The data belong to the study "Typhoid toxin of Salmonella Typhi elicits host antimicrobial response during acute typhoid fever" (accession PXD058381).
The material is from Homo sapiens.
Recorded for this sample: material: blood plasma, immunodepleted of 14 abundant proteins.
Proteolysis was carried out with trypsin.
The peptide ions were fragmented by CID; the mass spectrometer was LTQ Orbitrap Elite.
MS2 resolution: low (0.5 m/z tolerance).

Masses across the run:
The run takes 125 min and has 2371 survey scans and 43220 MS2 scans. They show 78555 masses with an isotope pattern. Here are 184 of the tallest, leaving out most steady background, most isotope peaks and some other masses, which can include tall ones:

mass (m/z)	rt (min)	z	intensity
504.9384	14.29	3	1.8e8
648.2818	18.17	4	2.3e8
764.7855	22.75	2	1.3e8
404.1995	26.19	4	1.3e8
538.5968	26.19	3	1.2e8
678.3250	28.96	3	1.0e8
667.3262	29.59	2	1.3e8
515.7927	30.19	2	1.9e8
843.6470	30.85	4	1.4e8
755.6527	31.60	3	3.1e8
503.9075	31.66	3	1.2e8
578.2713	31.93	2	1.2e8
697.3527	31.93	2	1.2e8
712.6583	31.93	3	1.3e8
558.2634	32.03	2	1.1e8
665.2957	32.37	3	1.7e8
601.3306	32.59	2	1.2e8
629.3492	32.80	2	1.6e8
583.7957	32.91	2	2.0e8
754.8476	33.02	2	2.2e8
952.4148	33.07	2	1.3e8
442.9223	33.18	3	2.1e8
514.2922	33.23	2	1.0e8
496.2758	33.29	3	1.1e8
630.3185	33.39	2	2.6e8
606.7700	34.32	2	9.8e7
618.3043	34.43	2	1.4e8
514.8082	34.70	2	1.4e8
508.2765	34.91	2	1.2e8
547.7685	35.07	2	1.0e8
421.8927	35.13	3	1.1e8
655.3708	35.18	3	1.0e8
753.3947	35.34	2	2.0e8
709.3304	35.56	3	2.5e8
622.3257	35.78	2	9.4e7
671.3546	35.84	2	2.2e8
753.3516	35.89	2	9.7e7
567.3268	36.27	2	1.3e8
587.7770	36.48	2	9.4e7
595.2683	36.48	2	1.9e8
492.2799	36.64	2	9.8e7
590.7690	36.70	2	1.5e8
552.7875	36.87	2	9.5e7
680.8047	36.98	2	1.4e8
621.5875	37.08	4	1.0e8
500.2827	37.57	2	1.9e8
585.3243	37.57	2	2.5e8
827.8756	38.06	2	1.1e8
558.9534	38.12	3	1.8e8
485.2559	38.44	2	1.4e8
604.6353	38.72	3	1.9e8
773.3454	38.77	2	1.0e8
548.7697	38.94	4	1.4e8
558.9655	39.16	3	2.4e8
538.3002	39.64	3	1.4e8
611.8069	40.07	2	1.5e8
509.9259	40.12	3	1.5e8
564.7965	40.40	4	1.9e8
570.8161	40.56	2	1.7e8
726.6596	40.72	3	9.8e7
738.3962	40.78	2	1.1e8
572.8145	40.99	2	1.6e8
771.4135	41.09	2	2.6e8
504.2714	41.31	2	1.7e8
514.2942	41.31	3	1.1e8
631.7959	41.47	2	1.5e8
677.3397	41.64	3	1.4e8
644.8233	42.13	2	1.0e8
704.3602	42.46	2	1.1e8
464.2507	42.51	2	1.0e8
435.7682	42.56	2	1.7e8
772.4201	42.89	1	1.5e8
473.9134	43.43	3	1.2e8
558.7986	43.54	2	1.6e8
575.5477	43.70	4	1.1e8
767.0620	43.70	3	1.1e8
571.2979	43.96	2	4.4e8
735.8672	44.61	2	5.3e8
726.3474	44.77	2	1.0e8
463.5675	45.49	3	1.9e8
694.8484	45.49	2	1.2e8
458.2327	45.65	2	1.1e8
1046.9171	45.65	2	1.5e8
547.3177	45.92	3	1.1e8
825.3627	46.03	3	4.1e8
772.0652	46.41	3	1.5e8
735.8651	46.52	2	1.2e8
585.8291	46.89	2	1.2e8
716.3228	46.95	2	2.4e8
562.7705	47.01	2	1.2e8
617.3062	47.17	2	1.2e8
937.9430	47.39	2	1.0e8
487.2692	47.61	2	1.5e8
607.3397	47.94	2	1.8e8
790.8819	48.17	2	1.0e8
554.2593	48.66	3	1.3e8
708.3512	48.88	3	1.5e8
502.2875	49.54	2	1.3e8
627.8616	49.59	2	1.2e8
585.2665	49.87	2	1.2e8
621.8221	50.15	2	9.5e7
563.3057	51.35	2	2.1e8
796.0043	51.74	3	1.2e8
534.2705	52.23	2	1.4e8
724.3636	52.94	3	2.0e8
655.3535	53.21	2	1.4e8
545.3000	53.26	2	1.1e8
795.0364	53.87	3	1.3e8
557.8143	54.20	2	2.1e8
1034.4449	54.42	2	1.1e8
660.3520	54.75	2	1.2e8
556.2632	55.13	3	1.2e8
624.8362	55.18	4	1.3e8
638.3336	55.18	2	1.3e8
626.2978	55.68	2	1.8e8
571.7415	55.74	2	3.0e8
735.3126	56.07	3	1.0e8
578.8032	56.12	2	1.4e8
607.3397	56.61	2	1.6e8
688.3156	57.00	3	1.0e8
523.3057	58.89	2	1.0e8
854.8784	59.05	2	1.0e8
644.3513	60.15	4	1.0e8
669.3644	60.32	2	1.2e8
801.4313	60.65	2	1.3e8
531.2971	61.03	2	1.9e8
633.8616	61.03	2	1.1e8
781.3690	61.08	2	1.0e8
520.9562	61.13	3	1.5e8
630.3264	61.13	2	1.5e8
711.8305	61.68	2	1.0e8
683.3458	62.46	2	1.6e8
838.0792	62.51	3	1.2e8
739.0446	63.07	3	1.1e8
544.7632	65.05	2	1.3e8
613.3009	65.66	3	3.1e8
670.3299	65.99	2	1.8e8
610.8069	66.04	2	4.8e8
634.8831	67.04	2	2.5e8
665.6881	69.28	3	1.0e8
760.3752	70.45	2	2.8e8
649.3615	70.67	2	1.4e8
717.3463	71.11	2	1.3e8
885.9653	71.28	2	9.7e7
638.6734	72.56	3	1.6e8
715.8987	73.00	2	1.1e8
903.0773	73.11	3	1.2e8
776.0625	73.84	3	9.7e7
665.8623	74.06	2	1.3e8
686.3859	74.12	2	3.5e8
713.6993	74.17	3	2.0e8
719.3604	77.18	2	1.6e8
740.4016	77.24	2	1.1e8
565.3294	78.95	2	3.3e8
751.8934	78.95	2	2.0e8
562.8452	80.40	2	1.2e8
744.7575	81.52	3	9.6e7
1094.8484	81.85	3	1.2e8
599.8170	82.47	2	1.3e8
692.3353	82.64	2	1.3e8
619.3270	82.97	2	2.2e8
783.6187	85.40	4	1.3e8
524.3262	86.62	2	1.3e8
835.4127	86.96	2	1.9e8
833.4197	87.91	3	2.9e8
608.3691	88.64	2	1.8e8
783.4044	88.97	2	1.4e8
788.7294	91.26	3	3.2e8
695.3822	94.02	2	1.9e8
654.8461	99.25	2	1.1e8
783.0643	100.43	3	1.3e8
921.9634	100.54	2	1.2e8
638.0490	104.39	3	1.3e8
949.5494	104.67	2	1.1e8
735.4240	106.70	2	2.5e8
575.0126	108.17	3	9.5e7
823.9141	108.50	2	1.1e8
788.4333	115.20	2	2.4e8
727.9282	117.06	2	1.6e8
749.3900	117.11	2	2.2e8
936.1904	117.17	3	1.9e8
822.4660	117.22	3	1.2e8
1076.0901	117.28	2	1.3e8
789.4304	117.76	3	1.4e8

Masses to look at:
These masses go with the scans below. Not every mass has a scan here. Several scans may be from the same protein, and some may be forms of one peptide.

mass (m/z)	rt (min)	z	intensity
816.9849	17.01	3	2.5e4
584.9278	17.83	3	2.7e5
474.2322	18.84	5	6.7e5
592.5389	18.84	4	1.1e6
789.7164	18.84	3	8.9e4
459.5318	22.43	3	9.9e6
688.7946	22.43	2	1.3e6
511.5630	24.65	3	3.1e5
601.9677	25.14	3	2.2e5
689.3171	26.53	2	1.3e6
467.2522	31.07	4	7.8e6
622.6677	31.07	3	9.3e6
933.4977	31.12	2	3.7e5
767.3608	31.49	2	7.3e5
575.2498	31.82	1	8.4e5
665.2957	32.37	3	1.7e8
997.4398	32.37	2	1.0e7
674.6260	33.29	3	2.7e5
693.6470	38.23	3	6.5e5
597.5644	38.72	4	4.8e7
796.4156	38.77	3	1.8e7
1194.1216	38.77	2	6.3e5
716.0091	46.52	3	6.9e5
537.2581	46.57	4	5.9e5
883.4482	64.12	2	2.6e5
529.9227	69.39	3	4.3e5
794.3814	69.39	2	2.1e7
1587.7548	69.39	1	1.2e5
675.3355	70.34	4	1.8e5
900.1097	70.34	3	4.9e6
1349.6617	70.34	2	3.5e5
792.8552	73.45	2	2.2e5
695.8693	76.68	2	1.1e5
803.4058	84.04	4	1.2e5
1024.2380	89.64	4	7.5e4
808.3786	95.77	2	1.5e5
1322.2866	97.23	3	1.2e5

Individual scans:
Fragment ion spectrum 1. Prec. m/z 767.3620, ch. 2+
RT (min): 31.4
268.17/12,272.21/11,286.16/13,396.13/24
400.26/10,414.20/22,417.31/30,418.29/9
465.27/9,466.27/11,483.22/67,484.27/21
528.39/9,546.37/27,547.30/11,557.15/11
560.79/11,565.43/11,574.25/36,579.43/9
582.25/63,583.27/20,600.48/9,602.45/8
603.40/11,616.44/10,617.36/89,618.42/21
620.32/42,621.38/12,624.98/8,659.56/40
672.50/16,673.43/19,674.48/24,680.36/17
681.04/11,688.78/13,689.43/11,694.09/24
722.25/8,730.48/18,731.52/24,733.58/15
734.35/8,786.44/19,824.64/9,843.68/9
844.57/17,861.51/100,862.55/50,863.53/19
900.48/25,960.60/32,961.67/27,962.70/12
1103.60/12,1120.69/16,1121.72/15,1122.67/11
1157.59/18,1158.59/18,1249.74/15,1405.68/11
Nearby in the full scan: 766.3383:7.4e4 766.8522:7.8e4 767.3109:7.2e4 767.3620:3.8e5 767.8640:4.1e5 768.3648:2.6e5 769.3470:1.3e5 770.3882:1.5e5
Assignment: [Formyl]-EQQC[Carbamidomethyl]VIMAENRK (prob. 90%)
Source protein: Plasminogen (PLG, P00747) (or a close relative)
Fragment matches: 861.51 -> y7; 617.36 -> y5; 862.55 -> y7 isotope; 574.25 -> b4; 960.60 -> y8; 417.31 -> y3; 546.37 -> y4; 900.48 -> b7-17; 396.13 -> b3-18; 414.20 -> b3; 618.42 -> y5 isotope; 786.44 -> b6; 673.43 -> b5; 1120.69 -> y9; 286.16 -> b2; 268.17 -> b2-18; 1103.60 -> y9-17; 560.79 -> y9^2; 547.30 -> y4 isotope; 557.15 -> b4-17; 400.26 -> y3-17; 418.29 -> y3 isotope; 528.39 -> y4-18; 624.98 -> y10^2

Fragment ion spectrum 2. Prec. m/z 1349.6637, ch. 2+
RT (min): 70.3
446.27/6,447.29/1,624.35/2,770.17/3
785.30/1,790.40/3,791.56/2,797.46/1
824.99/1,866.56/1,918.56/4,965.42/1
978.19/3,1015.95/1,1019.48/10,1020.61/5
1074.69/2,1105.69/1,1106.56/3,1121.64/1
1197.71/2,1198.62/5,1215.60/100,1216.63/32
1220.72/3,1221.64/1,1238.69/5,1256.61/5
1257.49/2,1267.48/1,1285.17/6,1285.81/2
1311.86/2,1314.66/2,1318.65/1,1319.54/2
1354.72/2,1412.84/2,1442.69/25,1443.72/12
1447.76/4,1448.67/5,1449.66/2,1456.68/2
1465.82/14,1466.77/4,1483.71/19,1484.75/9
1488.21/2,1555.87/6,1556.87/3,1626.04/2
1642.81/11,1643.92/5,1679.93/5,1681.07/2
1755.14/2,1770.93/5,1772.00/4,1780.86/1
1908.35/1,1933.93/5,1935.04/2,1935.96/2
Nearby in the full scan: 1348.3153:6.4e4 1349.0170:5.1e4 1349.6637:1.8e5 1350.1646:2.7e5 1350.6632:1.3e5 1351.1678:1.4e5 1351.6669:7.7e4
Assignment: EKFSDASYQSINIPVTQNMVPSSR (prob. 99%)
Source protein: Complement C5 (C5, P01031)
Fragment matches: 1215.60 -> y11; 1216.63 -> y11 isotope; 1442.69 -> y13; 1483.71 -> b13; 1465.82 -> b13-18; 1443.72 -> y13 isotope; 1642.81 -> y15; 1019.48 -> y9; 1484.75 -> b13 isotope; 1555.87 -> y14; 1285.17 -> y23^2; 446.27 -> y4; 1679.93 -> b15; 1256.61 -> b11; 1643.92 -> y15 isotope; 1238.69 -> b11-18; 1933.93 -> y17; 1770.93 -> y16; 1020.61 -> y9 isotope; 1198.62 -> y11-17; 1772.00 -> y16 isotope; 918.56 -> y8; 1556.87 -> y14 isotope; 790.40 -> y7; 1257.49 -> b11 isotope; 1935.04 -> y17 isotope; 1681.07 -> b15 isotope; 1780.86 -> b16; 447.29 -> y4 isotope

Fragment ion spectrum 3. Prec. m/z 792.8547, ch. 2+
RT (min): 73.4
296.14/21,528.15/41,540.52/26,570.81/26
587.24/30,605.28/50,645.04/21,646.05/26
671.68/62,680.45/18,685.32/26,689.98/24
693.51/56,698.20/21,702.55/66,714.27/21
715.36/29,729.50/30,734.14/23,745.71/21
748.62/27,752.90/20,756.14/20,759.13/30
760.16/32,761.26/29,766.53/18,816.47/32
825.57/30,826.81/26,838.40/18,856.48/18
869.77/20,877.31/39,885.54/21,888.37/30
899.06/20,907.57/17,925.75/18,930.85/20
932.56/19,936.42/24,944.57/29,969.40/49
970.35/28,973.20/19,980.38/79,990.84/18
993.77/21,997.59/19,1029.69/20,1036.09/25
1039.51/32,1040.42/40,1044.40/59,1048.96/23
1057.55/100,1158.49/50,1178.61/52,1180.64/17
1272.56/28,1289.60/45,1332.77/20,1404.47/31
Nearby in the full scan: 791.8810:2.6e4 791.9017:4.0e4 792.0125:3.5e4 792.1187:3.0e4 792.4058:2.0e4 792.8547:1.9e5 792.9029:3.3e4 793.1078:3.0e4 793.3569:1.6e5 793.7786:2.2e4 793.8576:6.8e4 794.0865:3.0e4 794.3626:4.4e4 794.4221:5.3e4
Assignment: TPENYPNAGLTMNY (prob. 99%)
Source protein: Plasminogen (PLG, P00747)
Fragment matches: 1057.55 -> b10; 980.38 -> y9; 702.55 -> b6; 1158.49 -> b11; 605.28 -> b5; 1289.60 -> b12; 528.15 -> y4; 1039.51 -> b10-18; 816.47 -> b7; 587.24 -> b5-18; 944.57 -> b9; 1272.56 -> b12-17; 685.32 -> b6-17; 296.14 -> y2; 698.20 -> y6

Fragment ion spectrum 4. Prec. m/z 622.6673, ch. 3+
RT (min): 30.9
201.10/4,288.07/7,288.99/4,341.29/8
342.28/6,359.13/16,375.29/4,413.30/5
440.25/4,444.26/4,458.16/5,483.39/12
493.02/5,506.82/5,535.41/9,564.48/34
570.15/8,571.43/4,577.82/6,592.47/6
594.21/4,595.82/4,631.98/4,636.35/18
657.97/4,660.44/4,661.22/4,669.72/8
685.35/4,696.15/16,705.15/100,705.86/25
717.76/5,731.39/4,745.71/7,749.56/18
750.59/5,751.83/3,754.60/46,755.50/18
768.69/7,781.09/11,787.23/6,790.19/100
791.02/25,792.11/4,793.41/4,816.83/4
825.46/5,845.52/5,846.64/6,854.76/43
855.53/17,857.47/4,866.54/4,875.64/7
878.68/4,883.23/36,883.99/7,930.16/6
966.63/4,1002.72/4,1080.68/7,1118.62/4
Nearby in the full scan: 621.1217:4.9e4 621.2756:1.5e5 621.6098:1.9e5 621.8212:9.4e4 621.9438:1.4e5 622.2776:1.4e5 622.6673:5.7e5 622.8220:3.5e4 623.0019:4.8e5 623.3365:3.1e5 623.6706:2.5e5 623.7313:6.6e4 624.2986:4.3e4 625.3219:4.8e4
Assignment: TGEAVAEKDSEITFIKK (prob. 99%)
Source protein: Complement C5 (C5, P01031)
Fragment matches: 705.15 -> y12^2; 790.19 -> y14^2; 754.60 -> y13^2; 854.76 -> y15^2; 883.23 -> y16^2; 749.56 -> y6; 636.35 -> y5; 696.15 -> y12-18^2; 359.13 -> b4; 483.39 -> y8^2; 781.09 -> y14-18^2; 535.41 -> y4; 341.29 -> b4-18; 570.15 -> y15^3; 1080.68 -> y9; 288.07 -> b3; 750.59 -> y6 isotope; 458.16 -> b5; 878.68 -> y7

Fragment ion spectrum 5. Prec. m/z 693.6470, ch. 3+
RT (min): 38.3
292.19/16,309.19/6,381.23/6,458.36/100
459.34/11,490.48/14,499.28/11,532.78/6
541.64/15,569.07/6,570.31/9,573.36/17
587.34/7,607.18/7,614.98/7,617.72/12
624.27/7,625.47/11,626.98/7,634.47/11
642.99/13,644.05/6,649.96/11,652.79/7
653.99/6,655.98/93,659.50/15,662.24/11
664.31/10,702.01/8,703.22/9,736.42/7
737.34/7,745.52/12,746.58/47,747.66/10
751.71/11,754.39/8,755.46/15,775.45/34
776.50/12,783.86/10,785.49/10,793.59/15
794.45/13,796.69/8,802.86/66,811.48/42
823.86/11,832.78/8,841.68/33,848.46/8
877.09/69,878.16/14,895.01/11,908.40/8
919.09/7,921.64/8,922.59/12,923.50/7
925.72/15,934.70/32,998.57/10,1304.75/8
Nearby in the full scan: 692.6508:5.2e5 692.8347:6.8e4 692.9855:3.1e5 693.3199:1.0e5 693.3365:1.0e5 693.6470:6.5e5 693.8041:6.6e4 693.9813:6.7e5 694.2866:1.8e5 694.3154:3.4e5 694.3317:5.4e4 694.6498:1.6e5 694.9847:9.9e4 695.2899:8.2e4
Assignment: NPDADKGPW[Oxidation]C[Carbamidomethyl]FTTDPSVR (prob. 70%); none of these (prob. 30%)
Source protein: Plasminogen (PLG, P00747), if the peptide is right
Fragment matches: 458.36 -> y4; 655.98 -> y17^3; 877.09 -> y15^2; 811.48 -> b14^2; 775.45 -> y7; 841.68 -> y14^2; 934.70 -> y16^2; 573.36 -> y5; 490.48 -> b9-18^2; 642.99 -> y10^2; 776.50 -> y7 isotope; 922.59 -> y8; 459.34 -> y4 isotope; 499.28 -> b9^2; 783.86 -> y13^2; 703.22 -> b12^2; 570.31 -> b10-18^2; 1304.75 -> b11; 624.27 -> b6-17; 923.50 -> y8 isotope; 652.79 -> b11^2; 381.23 -> b4-17; 532.78 -> y9-18^2; 309.19 -> b3-18

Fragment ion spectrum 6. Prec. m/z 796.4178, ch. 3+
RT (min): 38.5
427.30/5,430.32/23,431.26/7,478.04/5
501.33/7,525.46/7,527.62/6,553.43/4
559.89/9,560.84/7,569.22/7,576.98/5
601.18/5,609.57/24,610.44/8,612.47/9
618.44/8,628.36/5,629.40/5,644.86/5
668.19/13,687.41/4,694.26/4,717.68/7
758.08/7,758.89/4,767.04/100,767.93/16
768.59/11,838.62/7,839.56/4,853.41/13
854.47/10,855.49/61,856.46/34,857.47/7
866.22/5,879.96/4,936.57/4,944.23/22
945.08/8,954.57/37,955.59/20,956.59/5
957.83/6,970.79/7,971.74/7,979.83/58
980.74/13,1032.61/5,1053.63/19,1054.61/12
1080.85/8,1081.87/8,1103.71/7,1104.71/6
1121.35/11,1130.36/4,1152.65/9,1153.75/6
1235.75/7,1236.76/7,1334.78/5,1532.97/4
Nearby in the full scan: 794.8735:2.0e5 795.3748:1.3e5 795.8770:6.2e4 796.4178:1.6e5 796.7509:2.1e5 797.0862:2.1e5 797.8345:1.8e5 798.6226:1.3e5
Assignment: NILDRQDPPSVVVTSHQAPGEK (prob. 99%)
Source protein: Zinc-alpha-2-glycoprotein (AZGP1, P25311)
Fragment matches: 767.04 -> y15^2; 855.49 -> b7; 979.83 -> b18^2; 954.57 -> y9; 856.46 -> b7 isotope; 609.57 -> b11-18^2; 430.32 -> y4; 944.23 -> b17^2; 955.59 -> y9 isotope; 1053.63 -> y10; 853.41 -> y8; 668.19 -> b12^2; 1054.61 -> y10 isotope; 1121.35 -> b21^2; 612.47 -> b5; 559.89 -> b10-18^2; 1152.65 -> y11; 618.44 -> b11^2; 1080.85 -> y20^2; 501.33 -> y5; 431.26 -> y4 isotope; 717.68 -> b13^2; 525.46 -> b9^2; 1235.75 -> b11; 1153.75 -> y11 isotope; 576.98 -> y11^2; 1032.61 -> b9-17; 427.30 -> y8^2; 1334.78 -> b12; 1532.97 -> y15; 936.57 -> y9-18

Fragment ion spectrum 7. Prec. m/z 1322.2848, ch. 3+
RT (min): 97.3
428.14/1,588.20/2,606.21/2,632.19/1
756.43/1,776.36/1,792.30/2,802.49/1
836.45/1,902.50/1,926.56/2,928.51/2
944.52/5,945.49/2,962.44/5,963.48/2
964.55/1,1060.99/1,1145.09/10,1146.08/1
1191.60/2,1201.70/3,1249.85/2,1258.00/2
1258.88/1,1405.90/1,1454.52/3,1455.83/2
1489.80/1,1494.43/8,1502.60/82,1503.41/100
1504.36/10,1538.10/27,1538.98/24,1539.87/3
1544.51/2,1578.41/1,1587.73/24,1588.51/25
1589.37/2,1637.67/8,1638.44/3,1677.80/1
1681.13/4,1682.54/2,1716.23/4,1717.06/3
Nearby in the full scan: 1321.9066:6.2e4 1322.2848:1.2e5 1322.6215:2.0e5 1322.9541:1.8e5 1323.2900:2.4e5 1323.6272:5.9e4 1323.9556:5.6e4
Assignment: C[Carbamidomethyl]SGTEASVVAPPPVVLLPDVETPSEEDC[Carbamidomethyl]MFGNGKGYR (prob. 60%); none of these (prob. 40%)
Source protein: Plasminogen (PLG, P00747), if the peptide is right
Fragment matches: 1502.60 -> y27^2; 1538.10 -> y28^2; 1587.73 -> y29^2; 944.52 -> b10-18; 962.44 -> b10; 1716.23 -> y32^2; 792.30 -> b8; 963.48 -> b10 isotope; 945.49 -> b10-18 isotope

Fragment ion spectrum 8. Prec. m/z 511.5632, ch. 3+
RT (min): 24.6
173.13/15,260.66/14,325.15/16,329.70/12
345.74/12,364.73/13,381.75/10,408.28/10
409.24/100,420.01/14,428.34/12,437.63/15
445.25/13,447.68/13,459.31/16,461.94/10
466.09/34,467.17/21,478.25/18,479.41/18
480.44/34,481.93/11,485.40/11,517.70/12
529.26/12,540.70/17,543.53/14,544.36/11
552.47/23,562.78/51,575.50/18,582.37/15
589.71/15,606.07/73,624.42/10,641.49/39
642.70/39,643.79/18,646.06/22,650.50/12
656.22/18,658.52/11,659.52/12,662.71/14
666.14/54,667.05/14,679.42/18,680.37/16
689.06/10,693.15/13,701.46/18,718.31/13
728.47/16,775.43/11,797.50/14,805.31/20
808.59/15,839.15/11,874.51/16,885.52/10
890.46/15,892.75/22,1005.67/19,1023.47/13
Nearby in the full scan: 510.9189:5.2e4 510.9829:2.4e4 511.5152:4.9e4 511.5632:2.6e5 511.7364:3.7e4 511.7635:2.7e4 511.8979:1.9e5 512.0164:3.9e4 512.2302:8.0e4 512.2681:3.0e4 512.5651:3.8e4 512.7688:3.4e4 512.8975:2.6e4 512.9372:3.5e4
Assignment: [Formyl]-KC[Carbamidomethyl]QSWSSMTPHR (prob. 75%); K[Formyl]C[Carbamidomethyl]QSWSSMTPHR (prob. 15%)
Source protein: Plasminogen (PLG, P00747)
Fragment matches (top candidate): 409.24 -> y3; 562.78 -> b9^2; 641.49 -> y5; 805.31 -> b6; 728.47 -> y6; 718.31 -> b5; 445.25 -> b3; 364.73 -> y6^2; 1023.47 -> b8; 689.06 -> y11^2; 408.28 -> y7^2; 624.42 -> y5-17

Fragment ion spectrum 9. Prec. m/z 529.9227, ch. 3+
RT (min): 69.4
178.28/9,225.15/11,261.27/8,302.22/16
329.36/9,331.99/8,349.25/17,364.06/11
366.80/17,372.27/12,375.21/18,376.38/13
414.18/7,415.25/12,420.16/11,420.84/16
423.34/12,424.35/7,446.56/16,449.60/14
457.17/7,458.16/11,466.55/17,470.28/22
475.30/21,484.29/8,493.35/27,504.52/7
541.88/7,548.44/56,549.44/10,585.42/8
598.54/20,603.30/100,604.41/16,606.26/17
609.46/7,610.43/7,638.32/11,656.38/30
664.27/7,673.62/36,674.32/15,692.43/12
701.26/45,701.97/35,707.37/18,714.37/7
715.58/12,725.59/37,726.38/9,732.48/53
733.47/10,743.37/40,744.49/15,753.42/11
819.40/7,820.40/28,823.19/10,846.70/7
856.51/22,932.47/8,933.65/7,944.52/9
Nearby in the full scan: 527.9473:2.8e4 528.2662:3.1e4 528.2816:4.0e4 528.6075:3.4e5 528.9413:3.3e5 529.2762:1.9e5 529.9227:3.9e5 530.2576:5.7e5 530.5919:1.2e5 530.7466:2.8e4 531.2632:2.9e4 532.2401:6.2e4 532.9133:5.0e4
Assignment: ELSYYSLEDLNNK (prob. 99%)
Source protein: Complement C5 (C5, P01031)
Fragment matches: 603.30 -> y5; 548.44 -> y9^2; 732.48 -> y6; 743.37 -> b6; 673.62 -> y11^2; 656.38 -> b5; 493.35 -> b4; 856.51 -> b7; 475.30 -> b4-18; 598.54 -> b10-18^2; 375.21 -> y3; 366.80 -> y6^2; 302.22 -> a3 or y5^2; 604.41 -> y5 isotope; 744.49 -> b6 isotope; 423.34 -> y7^2; 372.27 -> b6^2; 225.15 -> b2-18; 638.32 -> b5-18; 733.47 -> y6 isotope; 484.29 -> b8-18^2; 261.27 -> y2; 585.42 -> y5-18; 932.47 -> y8; 541.88 -> b9-18^2; 714.37 -> y6-18

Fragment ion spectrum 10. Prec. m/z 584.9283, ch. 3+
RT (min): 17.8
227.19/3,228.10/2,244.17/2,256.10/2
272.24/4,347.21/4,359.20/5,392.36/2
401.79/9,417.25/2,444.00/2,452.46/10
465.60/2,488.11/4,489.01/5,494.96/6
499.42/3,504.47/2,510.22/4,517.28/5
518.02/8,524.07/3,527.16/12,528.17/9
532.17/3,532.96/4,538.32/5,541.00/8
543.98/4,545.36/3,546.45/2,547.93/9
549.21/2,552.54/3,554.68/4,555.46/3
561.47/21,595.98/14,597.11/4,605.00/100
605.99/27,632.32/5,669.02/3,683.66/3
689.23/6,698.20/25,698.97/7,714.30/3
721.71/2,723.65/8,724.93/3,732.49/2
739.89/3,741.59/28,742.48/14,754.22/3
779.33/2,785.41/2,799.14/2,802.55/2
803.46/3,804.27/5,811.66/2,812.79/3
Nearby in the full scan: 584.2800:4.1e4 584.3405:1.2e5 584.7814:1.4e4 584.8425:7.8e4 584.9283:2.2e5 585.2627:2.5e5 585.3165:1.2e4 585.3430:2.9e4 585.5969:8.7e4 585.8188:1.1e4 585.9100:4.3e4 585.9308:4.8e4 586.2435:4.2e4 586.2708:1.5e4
Assignment: C[Pyro-carbamidomethyl]QSWSSMTPHRHQK (prob. 75%); none of these (prob. 25%)
Source protein: Plasminogen (PLG, P00747), if the peptide is right
Fragment matches: 605.00 -> y10^2; 741.59 -> y12^2; 698.20 -> y11^2; 561.47 -> y9^2; 595.98 -> y10-18^2; 527.16 -> b4-18; 452.46 -> y7^2; 401.79 -> y6^2; 518.02 -> y8^2; 632.32 -> b5; 359.20 -> b3; 272.24 -> b2; 545.36 -> b4; 802.55 -> y6; 244.17 -> a2

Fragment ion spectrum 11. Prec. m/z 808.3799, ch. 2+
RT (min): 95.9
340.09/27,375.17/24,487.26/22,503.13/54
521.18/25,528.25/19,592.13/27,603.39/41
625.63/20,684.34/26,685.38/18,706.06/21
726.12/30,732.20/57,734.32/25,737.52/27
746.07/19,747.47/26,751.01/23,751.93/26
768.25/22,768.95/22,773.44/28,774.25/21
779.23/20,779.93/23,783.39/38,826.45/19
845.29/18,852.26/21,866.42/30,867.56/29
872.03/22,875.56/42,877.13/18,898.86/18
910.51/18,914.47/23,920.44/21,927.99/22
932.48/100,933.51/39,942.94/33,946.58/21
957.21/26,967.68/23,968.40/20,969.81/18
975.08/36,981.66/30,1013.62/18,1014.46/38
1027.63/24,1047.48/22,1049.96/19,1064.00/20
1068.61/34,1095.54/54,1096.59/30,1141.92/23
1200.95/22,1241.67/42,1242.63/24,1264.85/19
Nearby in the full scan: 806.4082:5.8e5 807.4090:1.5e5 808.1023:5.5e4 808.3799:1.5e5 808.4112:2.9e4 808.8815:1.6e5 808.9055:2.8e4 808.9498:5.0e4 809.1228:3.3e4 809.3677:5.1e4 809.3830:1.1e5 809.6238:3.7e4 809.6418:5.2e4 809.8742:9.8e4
Against scan 9, this peptide measures about 28.00 Da heavier. The peaks in common include scan 9's y3, y5, y6 and y8. Moved by the same mass: scan 9's b4 to 521.18, b5 to 684.34.
Assignment: [Formyl]-ELSYYSLEDLNNK (prob. 80%); ELS[Formyl]YYSLEDLNNK (prob. 5%); none of these (prob. 15%)
Source protein: Complement C5 (C5, P01031)
Fragment matches (top candidate): 932.48 -> y8; 732.20 -> y6; 503.13 -> b4-18; 1095.54 -> y9; 1241.67 -> b10; 603.39 -> y5; 933.51 -> y8 isotope; 866.42 -> b7-18; 1096.59 -> y9 isotope; 340.09 -> b3-18; 684.34 -> b5; 521.18 -> b4; 1242.63 -> b10 isotope; 375.17 -> y3; 914.47 -> y8-18; 845.29 -> y7; 1013.62 -> b8

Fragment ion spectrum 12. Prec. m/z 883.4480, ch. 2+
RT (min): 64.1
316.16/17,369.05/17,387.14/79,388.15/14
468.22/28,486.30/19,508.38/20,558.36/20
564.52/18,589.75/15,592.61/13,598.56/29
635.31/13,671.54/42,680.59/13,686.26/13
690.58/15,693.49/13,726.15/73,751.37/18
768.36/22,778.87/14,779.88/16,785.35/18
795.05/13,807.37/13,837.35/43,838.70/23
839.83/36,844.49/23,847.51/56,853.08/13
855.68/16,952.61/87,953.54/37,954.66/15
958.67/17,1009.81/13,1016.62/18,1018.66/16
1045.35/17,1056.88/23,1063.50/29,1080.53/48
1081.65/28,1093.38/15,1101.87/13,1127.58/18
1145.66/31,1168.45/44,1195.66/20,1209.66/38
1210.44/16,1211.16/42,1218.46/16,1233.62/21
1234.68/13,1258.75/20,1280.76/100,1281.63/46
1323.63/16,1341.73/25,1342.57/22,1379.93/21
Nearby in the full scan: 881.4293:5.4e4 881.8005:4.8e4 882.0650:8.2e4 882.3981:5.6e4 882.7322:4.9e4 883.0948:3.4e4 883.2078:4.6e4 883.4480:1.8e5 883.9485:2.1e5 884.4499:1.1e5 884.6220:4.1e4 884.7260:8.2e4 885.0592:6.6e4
Assignment: [Formyl]-TGEAVAEKDSEITFIK (prob. 65%); T[Formyl]GEAVAEKDSEITFIK (prob. 10%); none of these (prob. 25%)
Source protein: Complement C5 (C5, P01031), if the peptide is right
Fragment matches (top candidate): 1280.76 -> y11; 952.61 -> y8; 387.14 -> b4; 726.15 -> y13^2; 1080.53 -> y9; 1281.63 -> y11 isotope; 837.35 -> y7; 1209.66 -> y10; 953.54 -> y8 isotope; 1145.66 -> b11; 1063.50 -> y9-17; 1081.65 -> y9 isotope; 468.22 -> b5-18; 1341.73 -> b13-18; 1342.57 -> b13-18 isotope; 1379.93 -> y12; 1258.75 -> b12; 508.38 -> y4; 486.30 -> b5; 1016.62 -> b10; 1127.58 -> b11-18; 316.16 -> b3; 369.05 -> b4-18; 690.58 -> y12^2; 388.15 -> b4 isotope; 686.26 -> b7; 680.59 -> b13^2

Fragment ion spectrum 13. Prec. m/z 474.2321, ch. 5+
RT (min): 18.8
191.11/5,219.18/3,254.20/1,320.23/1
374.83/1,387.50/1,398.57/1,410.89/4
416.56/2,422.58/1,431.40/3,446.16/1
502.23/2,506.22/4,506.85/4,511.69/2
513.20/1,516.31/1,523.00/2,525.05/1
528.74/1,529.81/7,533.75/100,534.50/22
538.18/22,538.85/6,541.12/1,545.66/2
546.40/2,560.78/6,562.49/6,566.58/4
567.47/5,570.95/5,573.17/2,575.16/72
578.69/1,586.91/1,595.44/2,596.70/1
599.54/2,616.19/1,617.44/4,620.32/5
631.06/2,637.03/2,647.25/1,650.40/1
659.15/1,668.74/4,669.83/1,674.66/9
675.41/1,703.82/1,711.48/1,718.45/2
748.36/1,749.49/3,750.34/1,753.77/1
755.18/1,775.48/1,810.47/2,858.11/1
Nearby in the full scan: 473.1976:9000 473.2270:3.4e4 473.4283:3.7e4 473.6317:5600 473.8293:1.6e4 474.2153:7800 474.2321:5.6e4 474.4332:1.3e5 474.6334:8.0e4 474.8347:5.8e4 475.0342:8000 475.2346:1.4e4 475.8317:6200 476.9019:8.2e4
Assignment: AFQYHSKEQQC[Carbamidomethyl]VIMAENRK (prob. 90%)
Source protein: Plasminogen (PLG, P00747) (or a close relative)
Fragment matches: 674.66 -> y16^3; 191.11 -> a2; 617.44 -> y5; 431.40 -> y7^2; 219.18 -> b2

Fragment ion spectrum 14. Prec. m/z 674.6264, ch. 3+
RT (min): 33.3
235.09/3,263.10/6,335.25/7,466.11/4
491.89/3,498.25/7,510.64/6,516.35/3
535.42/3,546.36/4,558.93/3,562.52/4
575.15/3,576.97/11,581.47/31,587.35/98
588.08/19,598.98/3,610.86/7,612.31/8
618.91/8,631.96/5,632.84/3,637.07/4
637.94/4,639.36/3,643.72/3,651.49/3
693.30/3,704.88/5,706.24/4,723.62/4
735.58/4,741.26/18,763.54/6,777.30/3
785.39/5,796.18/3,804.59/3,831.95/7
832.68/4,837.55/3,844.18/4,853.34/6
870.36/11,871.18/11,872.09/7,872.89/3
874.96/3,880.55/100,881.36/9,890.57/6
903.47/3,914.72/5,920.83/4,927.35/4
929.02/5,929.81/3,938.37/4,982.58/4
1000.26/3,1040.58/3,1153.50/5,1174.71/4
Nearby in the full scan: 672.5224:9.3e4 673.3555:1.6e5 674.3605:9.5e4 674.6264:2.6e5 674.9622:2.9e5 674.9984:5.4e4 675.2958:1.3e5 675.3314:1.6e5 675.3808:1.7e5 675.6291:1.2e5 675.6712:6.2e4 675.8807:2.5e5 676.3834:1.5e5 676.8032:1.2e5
Assignment: [Formyl]-FSPATHPSEGLEENYC[Carbamidomethyl]R (prob. 70%); FS[Formyl]PATHPSEGLEENYC[Carbamidomethyl]R (prob. 20%)
Source protein: Plasminogen (PLG, P00747)
Fragment matches (top candidate): 880.55 -> y15^2; 587.35 -> y15^3; 581.47 -> y15-18^3; 741.26 -> y5; 576.97 -> b11^2; 870.36 -> y6; 612.31 -> y4; 831.95 -> y14^2; 498.25 -> y3; 263.10 -> b2; 982.58 -> b9; 235.09 -> a2; 1040.58 -> y8

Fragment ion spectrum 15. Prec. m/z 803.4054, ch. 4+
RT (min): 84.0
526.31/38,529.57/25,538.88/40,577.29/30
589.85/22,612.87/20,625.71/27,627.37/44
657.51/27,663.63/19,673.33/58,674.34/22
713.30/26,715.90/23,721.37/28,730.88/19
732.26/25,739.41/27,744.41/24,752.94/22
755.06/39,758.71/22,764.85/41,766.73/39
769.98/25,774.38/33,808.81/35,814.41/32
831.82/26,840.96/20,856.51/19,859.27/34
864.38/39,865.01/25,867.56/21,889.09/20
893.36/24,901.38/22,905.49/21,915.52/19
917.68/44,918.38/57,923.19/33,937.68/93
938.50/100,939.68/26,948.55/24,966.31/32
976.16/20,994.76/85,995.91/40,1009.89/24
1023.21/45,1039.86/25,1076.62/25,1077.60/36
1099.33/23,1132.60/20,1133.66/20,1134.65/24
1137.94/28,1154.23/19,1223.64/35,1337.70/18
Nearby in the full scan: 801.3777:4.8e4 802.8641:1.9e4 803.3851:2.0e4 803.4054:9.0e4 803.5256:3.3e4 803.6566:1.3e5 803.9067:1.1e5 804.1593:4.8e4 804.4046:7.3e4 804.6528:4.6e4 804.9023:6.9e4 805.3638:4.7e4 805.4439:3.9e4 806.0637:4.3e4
Assignment: [Formyl]-RMPITYDNGFLFIHTDKPVYTPDQSVK (prob. 75%); none of these (prob. 25%)
Source protein: Complement C5 (C5, P01031), if the peptide is right
Fragment matches: 937.68 -> y8; 994.76 -> y17^2; 673.33 -> y6; 918.38 -> b15^2; 627.37 -> b5; 538.88 -> b9^2; 864.38 -> y15^2; 526.31 -> b4; 1223.64 -> b10; 774.38 -> y7; 1137.94 -> b19^2; 739.41 -> y13^2; 1076.62 -> b9; 1039.86 -> b17^2; 674.34 -> y6 isotope; 905.49 -> b7; 867.56 -> b14^2; 663.63 -> y17^3

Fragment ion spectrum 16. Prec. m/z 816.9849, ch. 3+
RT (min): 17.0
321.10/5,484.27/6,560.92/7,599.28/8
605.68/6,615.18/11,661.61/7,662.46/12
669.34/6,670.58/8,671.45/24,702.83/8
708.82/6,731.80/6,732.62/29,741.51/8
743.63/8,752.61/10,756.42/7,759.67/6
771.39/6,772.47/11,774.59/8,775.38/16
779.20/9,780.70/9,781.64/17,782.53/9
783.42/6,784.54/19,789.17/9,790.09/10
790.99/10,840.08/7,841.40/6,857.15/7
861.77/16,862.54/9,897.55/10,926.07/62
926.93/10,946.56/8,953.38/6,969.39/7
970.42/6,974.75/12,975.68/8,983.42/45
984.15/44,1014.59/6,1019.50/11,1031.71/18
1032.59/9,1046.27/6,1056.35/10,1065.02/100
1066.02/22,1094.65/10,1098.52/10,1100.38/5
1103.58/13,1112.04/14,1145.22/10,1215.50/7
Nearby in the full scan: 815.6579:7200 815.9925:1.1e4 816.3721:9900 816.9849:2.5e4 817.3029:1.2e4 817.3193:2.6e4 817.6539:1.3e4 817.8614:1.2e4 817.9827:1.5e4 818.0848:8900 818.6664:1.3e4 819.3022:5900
Assignment: C[Carbamidomethyl]C[Carbamidomethyl]YDGAC[Carbamidomethyl]VNNDETC[Carbamidomethyl]EQRAAR (prob. 99%)
Source protein: Complement C5 (C5, P01031)
Fragment matches: 1065.02 -> y18^2; 926.07 -> y16^2; 983.42 -> y17^2; 732.62 -> y12^2; 861.77 -> y14^2; 1103.58 -> y9-17; 897.55 -> y15^2; 1145.22 -> y19^2; 780.70 -> b13^2; 560.92 -> y9^2; 771.39 -> b13-18^2; 484.27 -> b3; 1100.38 -> b9; 321.10 -> b2

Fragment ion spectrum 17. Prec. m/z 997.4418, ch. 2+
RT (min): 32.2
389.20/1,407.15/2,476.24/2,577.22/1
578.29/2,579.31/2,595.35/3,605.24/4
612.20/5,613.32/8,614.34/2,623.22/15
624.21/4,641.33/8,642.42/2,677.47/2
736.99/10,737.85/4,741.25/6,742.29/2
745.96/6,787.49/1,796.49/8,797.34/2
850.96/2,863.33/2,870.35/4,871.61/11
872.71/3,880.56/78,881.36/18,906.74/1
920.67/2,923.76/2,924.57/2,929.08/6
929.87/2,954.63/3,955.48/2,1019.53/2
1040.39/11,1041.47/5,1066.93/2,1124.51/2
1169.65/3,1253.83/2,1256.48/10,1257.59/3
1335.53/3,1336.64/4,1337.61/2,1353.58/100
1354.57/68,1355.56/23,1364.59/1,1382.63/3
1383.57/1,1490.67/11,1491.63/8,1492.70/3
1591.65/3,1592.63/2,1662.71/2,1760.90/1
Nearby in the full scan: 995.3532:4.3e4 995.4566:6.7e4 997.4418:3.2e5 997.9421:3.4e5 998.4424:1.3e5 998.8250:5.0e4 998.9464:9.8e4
Assignment: FSPATHPSEGLEENYC[Carbamidomethyl]R (prob. 99%)
Source protein: Plasminogen (PLG, P00747)
Fragment matches: 1353.58 -> y11; 880.56 -> y15^2; 1354.57 -> y11 isotope; 623.22 -> b6-18; 1490.67 -> y12; 1040.39 -> y8; 871.61 -> y15-18^2; 736.99 -> y12-18^2; 1256.48 -> y10; 641.33 -> b6; 613.32 -> a6; 1491.63 -> y12 isotope; 796.49 -> y13^2; 745.96 -> y12^2; 741.25 -> y5; 612.20 -> y4; 1041.47 -> y8 isotope; 870.35 -> y6; 1336.64 -> y11-17; 624.21 -> b6-18 isotope; 1335.53 -> y11-18; 1257.59 -> y10 isotope; 1382.63 -> b13; 595.35 -> y4-17; 1591.65 -> y13; 1337.61 -> y11-17 isotope; 1592.63 -> y13 isotope; 742.29 -> y5 isotope; 1662.71 -> y14; 642.42 -> b6 isotope; 1124.51 -> b11; 1364.59 -> b13-18; 1383.57 -> b13 isotope

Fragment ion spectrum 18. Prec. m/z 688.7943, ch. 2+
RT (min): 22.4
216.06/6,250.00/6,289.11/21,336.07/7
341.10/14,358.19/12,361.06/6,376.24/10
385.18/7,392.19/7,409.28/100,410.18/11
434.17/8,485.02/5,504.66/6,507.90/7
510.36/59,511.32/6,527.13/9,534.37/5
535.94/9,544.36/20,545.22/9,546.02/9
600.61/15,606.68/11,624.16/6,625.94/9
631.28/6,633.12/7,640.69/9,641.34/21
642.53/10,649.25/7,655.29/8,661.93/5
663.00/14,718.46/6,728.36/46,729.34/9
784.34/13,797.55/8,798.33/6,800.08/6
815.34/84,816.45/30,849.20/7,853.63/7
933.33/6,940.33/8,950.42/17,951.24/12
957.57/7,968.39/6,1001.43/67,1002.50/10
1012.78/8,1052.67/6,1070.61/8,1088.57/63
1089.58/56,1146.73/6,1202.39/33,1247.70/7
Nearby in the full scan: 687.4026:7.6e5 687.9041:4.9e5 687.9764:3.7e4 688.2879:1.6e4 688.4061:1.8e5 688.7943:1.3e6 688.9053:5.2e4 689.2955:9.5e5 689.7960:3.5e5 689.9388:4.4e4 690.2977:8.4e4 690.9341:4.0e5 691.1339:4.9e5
Assignment: C[Carbamidomethyl]QSWSSMTPHR (prob. 99%)
Source protein: Plasminogen (PLG, P00747) (or a close relative)
Fragment matches: 409.28 -> y3; 815.34 -> y7; 1001.43 -> y8; 1088.57 -> y9; 510.36 -> y4; 728.36 -> y6; 1202.39 -> b10; 816.45 -> y7 isotope; 289.11 -> b2; 641.34 -> y5; 544.36 -> b4-18; 950.42 -> b8-18; 358.19 -> b3-18; 951.24 -> b8-18 isotope; 410.18 -> y3 isotope; 376.24 -> b3; 642.53 -> y5 isotope; 1002.50 -> y8 isotope; 535.94 -> y9-18^2; 729.34 -> y6 isotope; 940.33 -> a8; 1070.61 -> y9-18; 649.25 -> b5; 849.20 -> b7-18; 392.19 -> y3-17; 968.39 -> b8; 631.28 -> b5-18; 718.46 -> b6-18; 511.32 -> y4 isotope; 534.37 -> a4

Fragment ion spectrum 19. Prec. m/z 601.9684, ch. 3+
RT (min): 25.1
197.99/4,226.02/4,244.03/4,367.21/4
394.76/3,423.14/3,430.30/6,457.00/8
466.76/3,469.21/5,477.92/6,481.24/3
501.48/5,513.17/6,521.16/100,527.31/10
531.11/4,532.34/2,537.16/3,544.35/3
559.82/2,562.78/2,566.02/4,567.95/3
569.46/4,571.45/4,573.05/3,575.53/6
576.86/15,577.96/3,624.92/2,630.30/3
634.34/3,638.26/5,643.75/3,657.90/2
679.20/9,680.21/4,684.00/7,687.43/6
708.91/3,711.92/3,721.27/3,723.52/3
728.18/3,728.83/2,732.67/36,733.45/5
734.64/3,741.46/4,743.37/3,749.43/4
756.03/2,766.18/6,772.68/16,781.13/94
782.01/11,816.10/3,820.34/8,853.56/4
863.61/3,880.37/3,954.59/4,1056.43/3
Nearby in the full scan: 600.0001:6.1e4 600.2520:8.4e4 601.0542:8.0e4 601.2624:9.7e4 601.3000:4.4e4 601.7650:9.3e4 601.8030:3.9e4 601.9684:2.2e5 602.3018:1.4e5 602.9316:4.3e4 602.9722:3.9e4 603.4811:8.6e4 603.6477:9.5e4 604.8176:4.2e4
Relative to scan 6, this peptide measures about 583.35 Da lighter. Shared peaks include scan 6's y4, y8, y9 and y11^2.
Assignment: QDPPS[Formyl]VVVTSHQAPGEK (prob. 85%); none of these (prob. 15%)
Source protein: Zinc-alpha-2-glycoprotein (AZGP1, P25311)
Fragment matches: 521.16 -> y15^3; 781.13 -> y15^2; 732.67 -> y14^2; 576.86 -> y11^2; 527.31 -> y10^2; 679.20 -> b13-18^2 or b13-17^2; 684.00 -> y13^2; 430.30 -> y4; 477.92 -> y9^2; 244.03 -> b2; 954.59 -> y9; 853.56 -> y8

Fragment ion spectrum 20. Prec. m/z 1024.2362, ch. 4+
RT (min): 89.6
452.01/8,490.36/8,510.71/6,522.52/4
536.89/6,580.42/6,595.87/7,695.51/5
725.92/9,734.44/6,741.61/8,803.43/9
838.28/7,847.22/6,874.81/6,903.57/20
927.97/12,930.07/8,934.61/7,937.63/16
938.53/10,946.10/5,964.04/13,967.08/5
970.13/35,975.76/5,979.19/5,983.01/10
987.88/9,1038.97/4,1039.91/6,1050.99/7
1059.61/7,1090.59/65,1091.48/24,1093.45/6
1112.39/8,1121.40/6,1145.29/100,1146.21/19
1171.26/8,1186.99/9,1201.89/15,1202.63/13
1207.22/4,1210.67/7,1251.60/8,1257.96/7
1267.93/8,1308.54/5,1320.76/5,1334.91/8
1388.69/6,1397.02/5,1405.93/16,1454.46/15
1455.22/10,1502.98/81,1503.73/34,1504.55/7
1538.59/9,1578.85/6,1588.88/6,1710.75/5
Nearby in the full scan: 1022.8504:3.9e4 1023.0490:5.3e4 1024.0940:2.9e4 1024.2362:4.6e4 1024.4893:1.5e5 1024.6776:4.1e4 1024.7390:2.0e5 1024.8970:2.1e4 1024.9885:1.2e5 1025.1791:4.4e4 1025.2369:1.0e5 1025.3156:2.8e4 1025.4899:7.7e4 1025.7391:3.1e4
Assignment: KC[Carbamidomethyl]SGTEASVVAPPPVVLLPDVETPSEEDC[Carbamidomethyl]MFGN[Deamidated]GKGYR (prob. 85%); none of these (prob. 15%)
Source protein: Plasminogen (PLG, P00747)
Fragment matches: 1145.29 -> y20^2; 1502.98 -> y27^2; 1090.59 -> b11; 970.13 -> y26^3; 1091.48 -> b11 isotope; 903.57 -> b18^2; 937.63 -> y25^3; 1405.93 -> y25^2; 1454.46 -> y26^2; 1201.89 -> y21^2; 964.04 -> y26-18^3; 1538.59 -> y28^2; 803.43 -> b8-18; 595.87 -> y10^2; 1578.85 -> y29-18^2; 580.42 -> y5; 695.51 -> y6; 1038.97 -> y18^2

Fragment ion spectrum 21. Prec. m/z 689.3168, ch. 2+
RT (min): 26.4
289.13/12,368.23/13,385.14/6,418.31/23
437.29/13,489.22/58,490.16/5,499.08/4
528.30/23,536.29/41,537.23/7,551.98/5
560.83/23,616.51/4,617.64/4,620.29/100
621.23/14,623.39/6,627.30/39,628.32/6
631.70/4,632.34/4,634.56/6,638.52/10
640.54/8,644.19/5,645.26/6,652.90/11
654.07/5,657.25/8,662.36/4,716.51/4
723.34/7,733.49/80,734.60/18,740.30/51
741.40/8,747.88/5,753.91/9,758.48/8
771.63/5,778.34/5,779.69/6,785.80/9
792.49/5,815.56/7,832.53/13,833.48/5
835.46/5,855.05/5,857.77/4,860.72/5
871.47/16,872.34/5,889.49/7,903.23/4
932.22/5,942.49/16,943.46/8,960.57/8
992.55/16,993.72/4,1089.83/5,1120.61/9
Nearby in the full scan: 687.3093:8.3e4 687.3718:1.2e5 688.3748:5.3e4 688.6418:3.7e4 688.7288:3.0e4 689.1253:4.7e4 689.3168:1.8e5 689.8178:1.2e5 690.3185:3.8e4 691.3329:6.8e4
Assignment: EQQC[Carbamidomethyl]VIMAENR (prob. 99%)
Source protein: Plasminogen (PLG, P00747) (or a close relative)
Fragment matches: 620.29 -> y5; 733.49 -> y6; 489.22 -> y4; 740.30 -> b6-18; 627.30 -> b5-18; 560.83 -> y9^2; 418.31 -> y3; 528.30 -> b4-18; 734.60 -> y6 isotope; 992.55 -> y8; 942.49 -> b8-18; 871.47 -> b7-18; 621.23 -> y5 isotope; 368.23 -> b3-18; 832.53 -> y7; 289.13 -> y2; 1120.61 -> y9; 758.48 -> b6; 960.57 -> b8; 815.56 -> y7-17; 889.49 -> b7; 645.26 -> b5; 490.16 -> y4 isotope; 833.48 -> y7 isotope; 993.72 -> y8 isotope; 716.51 -> y6-17

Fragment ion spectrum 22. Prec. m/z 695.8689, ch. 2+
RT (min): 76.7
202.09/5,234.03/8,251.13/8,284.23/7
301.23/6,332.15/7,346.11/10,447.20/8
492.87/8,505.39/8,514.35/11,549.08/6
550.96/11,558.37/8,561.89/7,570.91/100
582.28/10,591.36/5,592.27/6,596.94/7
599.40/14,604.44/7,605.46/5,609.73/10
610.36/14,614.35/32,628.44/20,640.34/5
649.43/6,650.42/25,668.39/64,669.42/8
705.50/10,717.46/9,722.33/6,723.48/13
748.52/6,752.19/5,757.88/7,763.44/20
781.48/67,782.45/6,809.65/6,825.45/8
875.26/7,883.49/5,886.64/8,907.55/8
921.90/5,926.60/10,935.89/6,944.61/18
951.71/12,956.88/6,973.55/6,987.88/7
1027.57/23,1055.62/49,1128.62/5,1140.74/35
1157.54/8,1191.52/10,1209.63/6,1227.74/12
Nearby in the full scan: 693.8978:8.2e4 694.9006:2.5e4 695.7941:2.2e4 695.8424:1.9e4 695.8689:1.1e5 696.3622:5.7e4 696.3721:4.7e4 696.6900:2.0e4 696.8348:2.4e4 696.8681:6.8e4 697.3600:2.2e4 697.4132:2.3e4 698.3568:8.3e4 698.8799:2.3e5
Assignment: YSLT[Dehydrated]YIYTGLSK (prob. 90%)
Source protein: Zinc-alpha-2-glycoprotein (AZGP1, P25311)
Fragment matches: 570.91 -> y10^2; 781.48 -> y7; 668.39 -> y6; 1140.74 -> y10; 614.35 -> y11^2; 650.42 -> y6-18; 1027.57 -> y9; 763.44 -> y7-18; 944.61 -> y8; 610.36 -> b5; 723.48 -> b6; 1227.74 -> y11; 514.35 -> y9^2; 582.28 -> a5; 346.11 -> b3-18; 926.60 -> y8-18; 705.50 -> b6-18; 447.20 -> b4; 505.39 -> y5; 669.42 -> y6 isotope; 886.64 -> b7; 1157.54 -> b10; 251.13 -> b2; 561.89 -> y10-18^2; 1209.63 -> y11-18; 782.45 -> y7 isotope; 592.27 -> b5-18

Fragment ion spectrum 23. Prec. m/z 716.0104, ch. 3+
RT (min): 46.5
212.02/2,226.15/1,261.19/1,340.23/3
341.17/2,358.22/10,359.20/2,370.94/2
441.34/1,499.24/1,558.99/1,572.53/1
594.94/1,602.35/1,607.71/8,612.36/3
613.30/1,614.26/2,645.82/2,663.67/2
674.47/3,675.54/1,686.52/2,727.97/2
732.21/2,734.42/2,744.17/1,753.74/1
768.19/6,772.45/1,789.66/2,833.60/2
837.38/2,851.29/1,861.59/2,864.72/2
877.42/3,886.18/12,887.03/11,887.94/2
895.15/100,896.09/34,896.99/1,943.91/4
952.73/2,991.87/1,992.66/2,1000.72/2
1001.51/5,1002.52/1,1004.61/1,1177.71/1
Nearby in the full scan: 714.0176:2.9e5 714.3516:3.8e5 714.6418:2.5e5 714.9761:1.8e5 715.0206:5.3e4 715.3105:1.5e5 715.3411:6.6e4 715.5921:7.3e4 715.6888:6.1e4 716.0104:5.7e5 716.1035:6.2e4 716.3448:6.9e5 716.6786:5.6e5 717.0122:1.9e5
Assignment: NPDRELRPWC[Carbamidomethyl]FTTDPNK (prob. 99%)
Source protein: Plasminogen (PLG, P00747)
Fragment matches: 895.15 -> b14^2; 886.18 -> b14-18^2; 358.22 -> y3; 768.19 -> y12^2; 943.91 -> b15^2; 612.36 -> b5; 340.23 -> y3-18; 1000.72 -> b16^2; 359.20 -> y3 isotope; 613.30 -> b5 isotope

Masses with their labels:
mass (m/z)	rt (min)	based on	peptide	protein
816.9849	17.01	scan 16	C[Carbamidomethyl]C[Carbamidomethyl]YDGAC[Carbamidomethyl]VNNDETC[Carbamidomethyl]EQRAAR	C5
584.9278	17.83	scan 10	C[Pyro-carbamidomethyl]QSWSSMTPHRHQK (uncertain)	PLG, if the peptide is right
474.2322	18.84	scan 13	AFQYHSKEQQC[Carbamidomethyl]VIMAENRK	PLG (or a close relative)
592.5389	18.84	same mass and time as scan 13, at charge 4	AFQYHSKEQQC[Carbamidomethyl]VIMAENRK	PLG (or a close relative)
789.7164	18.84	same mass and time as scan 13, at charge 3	AFQYHSKEQQC[Carbamidomethyl]VIMAENRK	PLG (or a close relative)
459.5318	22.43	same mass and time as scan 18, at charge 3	C[Carbamidomethyl]QSWSSMTPHR	PLG (or a close relative)
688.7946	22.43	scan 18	C[Carbamidomethyl]QSWSSMTPHR	PLG (or a close relative)
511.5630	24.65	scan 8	[Formyl]-KC[Carbamidomethyl]QSWSSMTPHR (site uncertain)	PLG
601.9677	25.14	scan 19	QDPPS[Formyl]VVVTSHQAPGEK	AZGP1
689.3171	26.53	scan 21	EQQC[Carbamidomethyl]VIMAENR	PLG (or a close relative)
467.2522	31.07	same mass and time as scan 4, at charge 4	TGEAVAEKDSEITFIKK	C5
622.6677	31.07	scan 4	TGEAVAEKDSEITFIKK	C5
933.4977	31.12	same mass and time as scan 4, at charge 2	TGEAVAEKDSEITFIKK	C5
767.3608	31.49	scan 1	[Formyl]-EQQC[Carbamidomethyl]VIMAENRK	PLG (or a close relative)
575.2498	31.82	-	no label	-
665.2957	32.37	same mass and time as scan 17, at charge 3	FSPATHPSEGLEENYC[Carbamidomethyl]R	PLG
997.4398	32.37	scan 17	FSPATHPSEGLEENYC[Carbamidomethyl]R	PLG
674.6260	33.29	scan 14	[Formyl]-FSPATHPSEGLEENYC[Carbamidomethyl]R (site uncertain)	PLG
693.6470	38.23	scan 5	NPDADKGPW[Oxidation]C[Carbamidomethyl]FTTDPSVR (uncertain)	PLG, if the peptide is right
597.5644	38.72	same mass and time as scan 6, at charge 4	NILDRQDPPSVVVTSHQAPGEK	AZGP1
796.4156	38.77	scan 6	NILDRQDPPSVVVTSHQAPGEK	AZGP1
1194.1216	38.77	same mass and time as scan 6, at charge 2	NILDRQDPPSVVVTSHQAPGEK	AZGP1
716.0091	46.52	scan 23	NPDRELRPWC[Carbamidomethyl]FTTDPNK	PLG
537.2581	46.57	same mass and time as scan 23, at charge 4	NPDRELRPWC[Carbamidomethyl]FTTDPNK	PLG
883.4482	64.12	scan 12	[Formyl]-TGEAVAEKDSEITFIK (uncertain)	C5, if the peptide is right
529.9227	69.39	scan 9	ELSYYSLEDLNNK	C5
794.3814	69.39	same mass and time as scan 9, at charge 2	ELSYYSLEDLNNK	C5
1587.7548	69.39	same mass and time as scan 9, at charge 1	ELSYYSLEDLNNK	C5
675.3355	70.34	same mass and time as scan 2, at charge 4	EKFSDASYQSINIPVTQNMVPSSR	C5
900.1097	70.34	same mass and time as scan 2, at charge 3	EKFSDASYQSINIPVTQNMVPSSR	C5
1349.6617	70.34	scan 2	EKFSDASYQSINIPVTQNMVPSSR	C5
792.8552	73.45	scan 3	TPENYPNAGLTMNY	PLG
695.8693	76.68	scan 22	YSLT[Dehydrated]YIYTGLSK	AZGP1
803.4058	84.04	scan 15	[Formyl]-RMPITYDNGFLFIHTDKPVYTPDQSVK (uncertain)	C5, if the peptide is right
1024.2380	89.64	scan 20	KC[Carbamidomethyl]SGTEASVVAPPPVVLLPDVETPSEEDC[Carbamidomethyl]MFGN[Deamidated]GKGYR	PLG
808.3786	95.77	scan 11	[Formyl]-ELSYYSLEDLNNK (site uncertain)	C5
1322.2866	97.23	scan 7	C[Carbamidomethyl]SGTEASVVAPPPVVLLPDVETPSEEDC[Carbamidomethyl]MFGNGKGYR (uncertain)	PLG, if the peptide is right

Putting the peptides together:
- Scans 1, 3, 8, 13, 14, 17, 18, 20, 21 and 23: 9 peptides of Plasminogen (PLG, P00747). These scans cover residues 63-81, 137-153, 236-252, 397-408, 412-425 and 453-490 of its 810 residues. 4 of the peptides could also come from a close relative. Scans 5, 7 and 10 may belong here too.
- Scans 2, 4, 9, 11 and 16: 4 peptides of Complement C5 (C5, P01031). These scans cover residues 309-321, 516-539, 698-717 and 1587-1603 of its 1676 residues. Scans 12 and 15 may belong here too.
- Scans 6, 19 and 22: 3 peptides of Zinc-alpha-2-glycoprotein (AZGP1, P25311). These scans cover residues 28-39 and 199-220 of its 298 residues.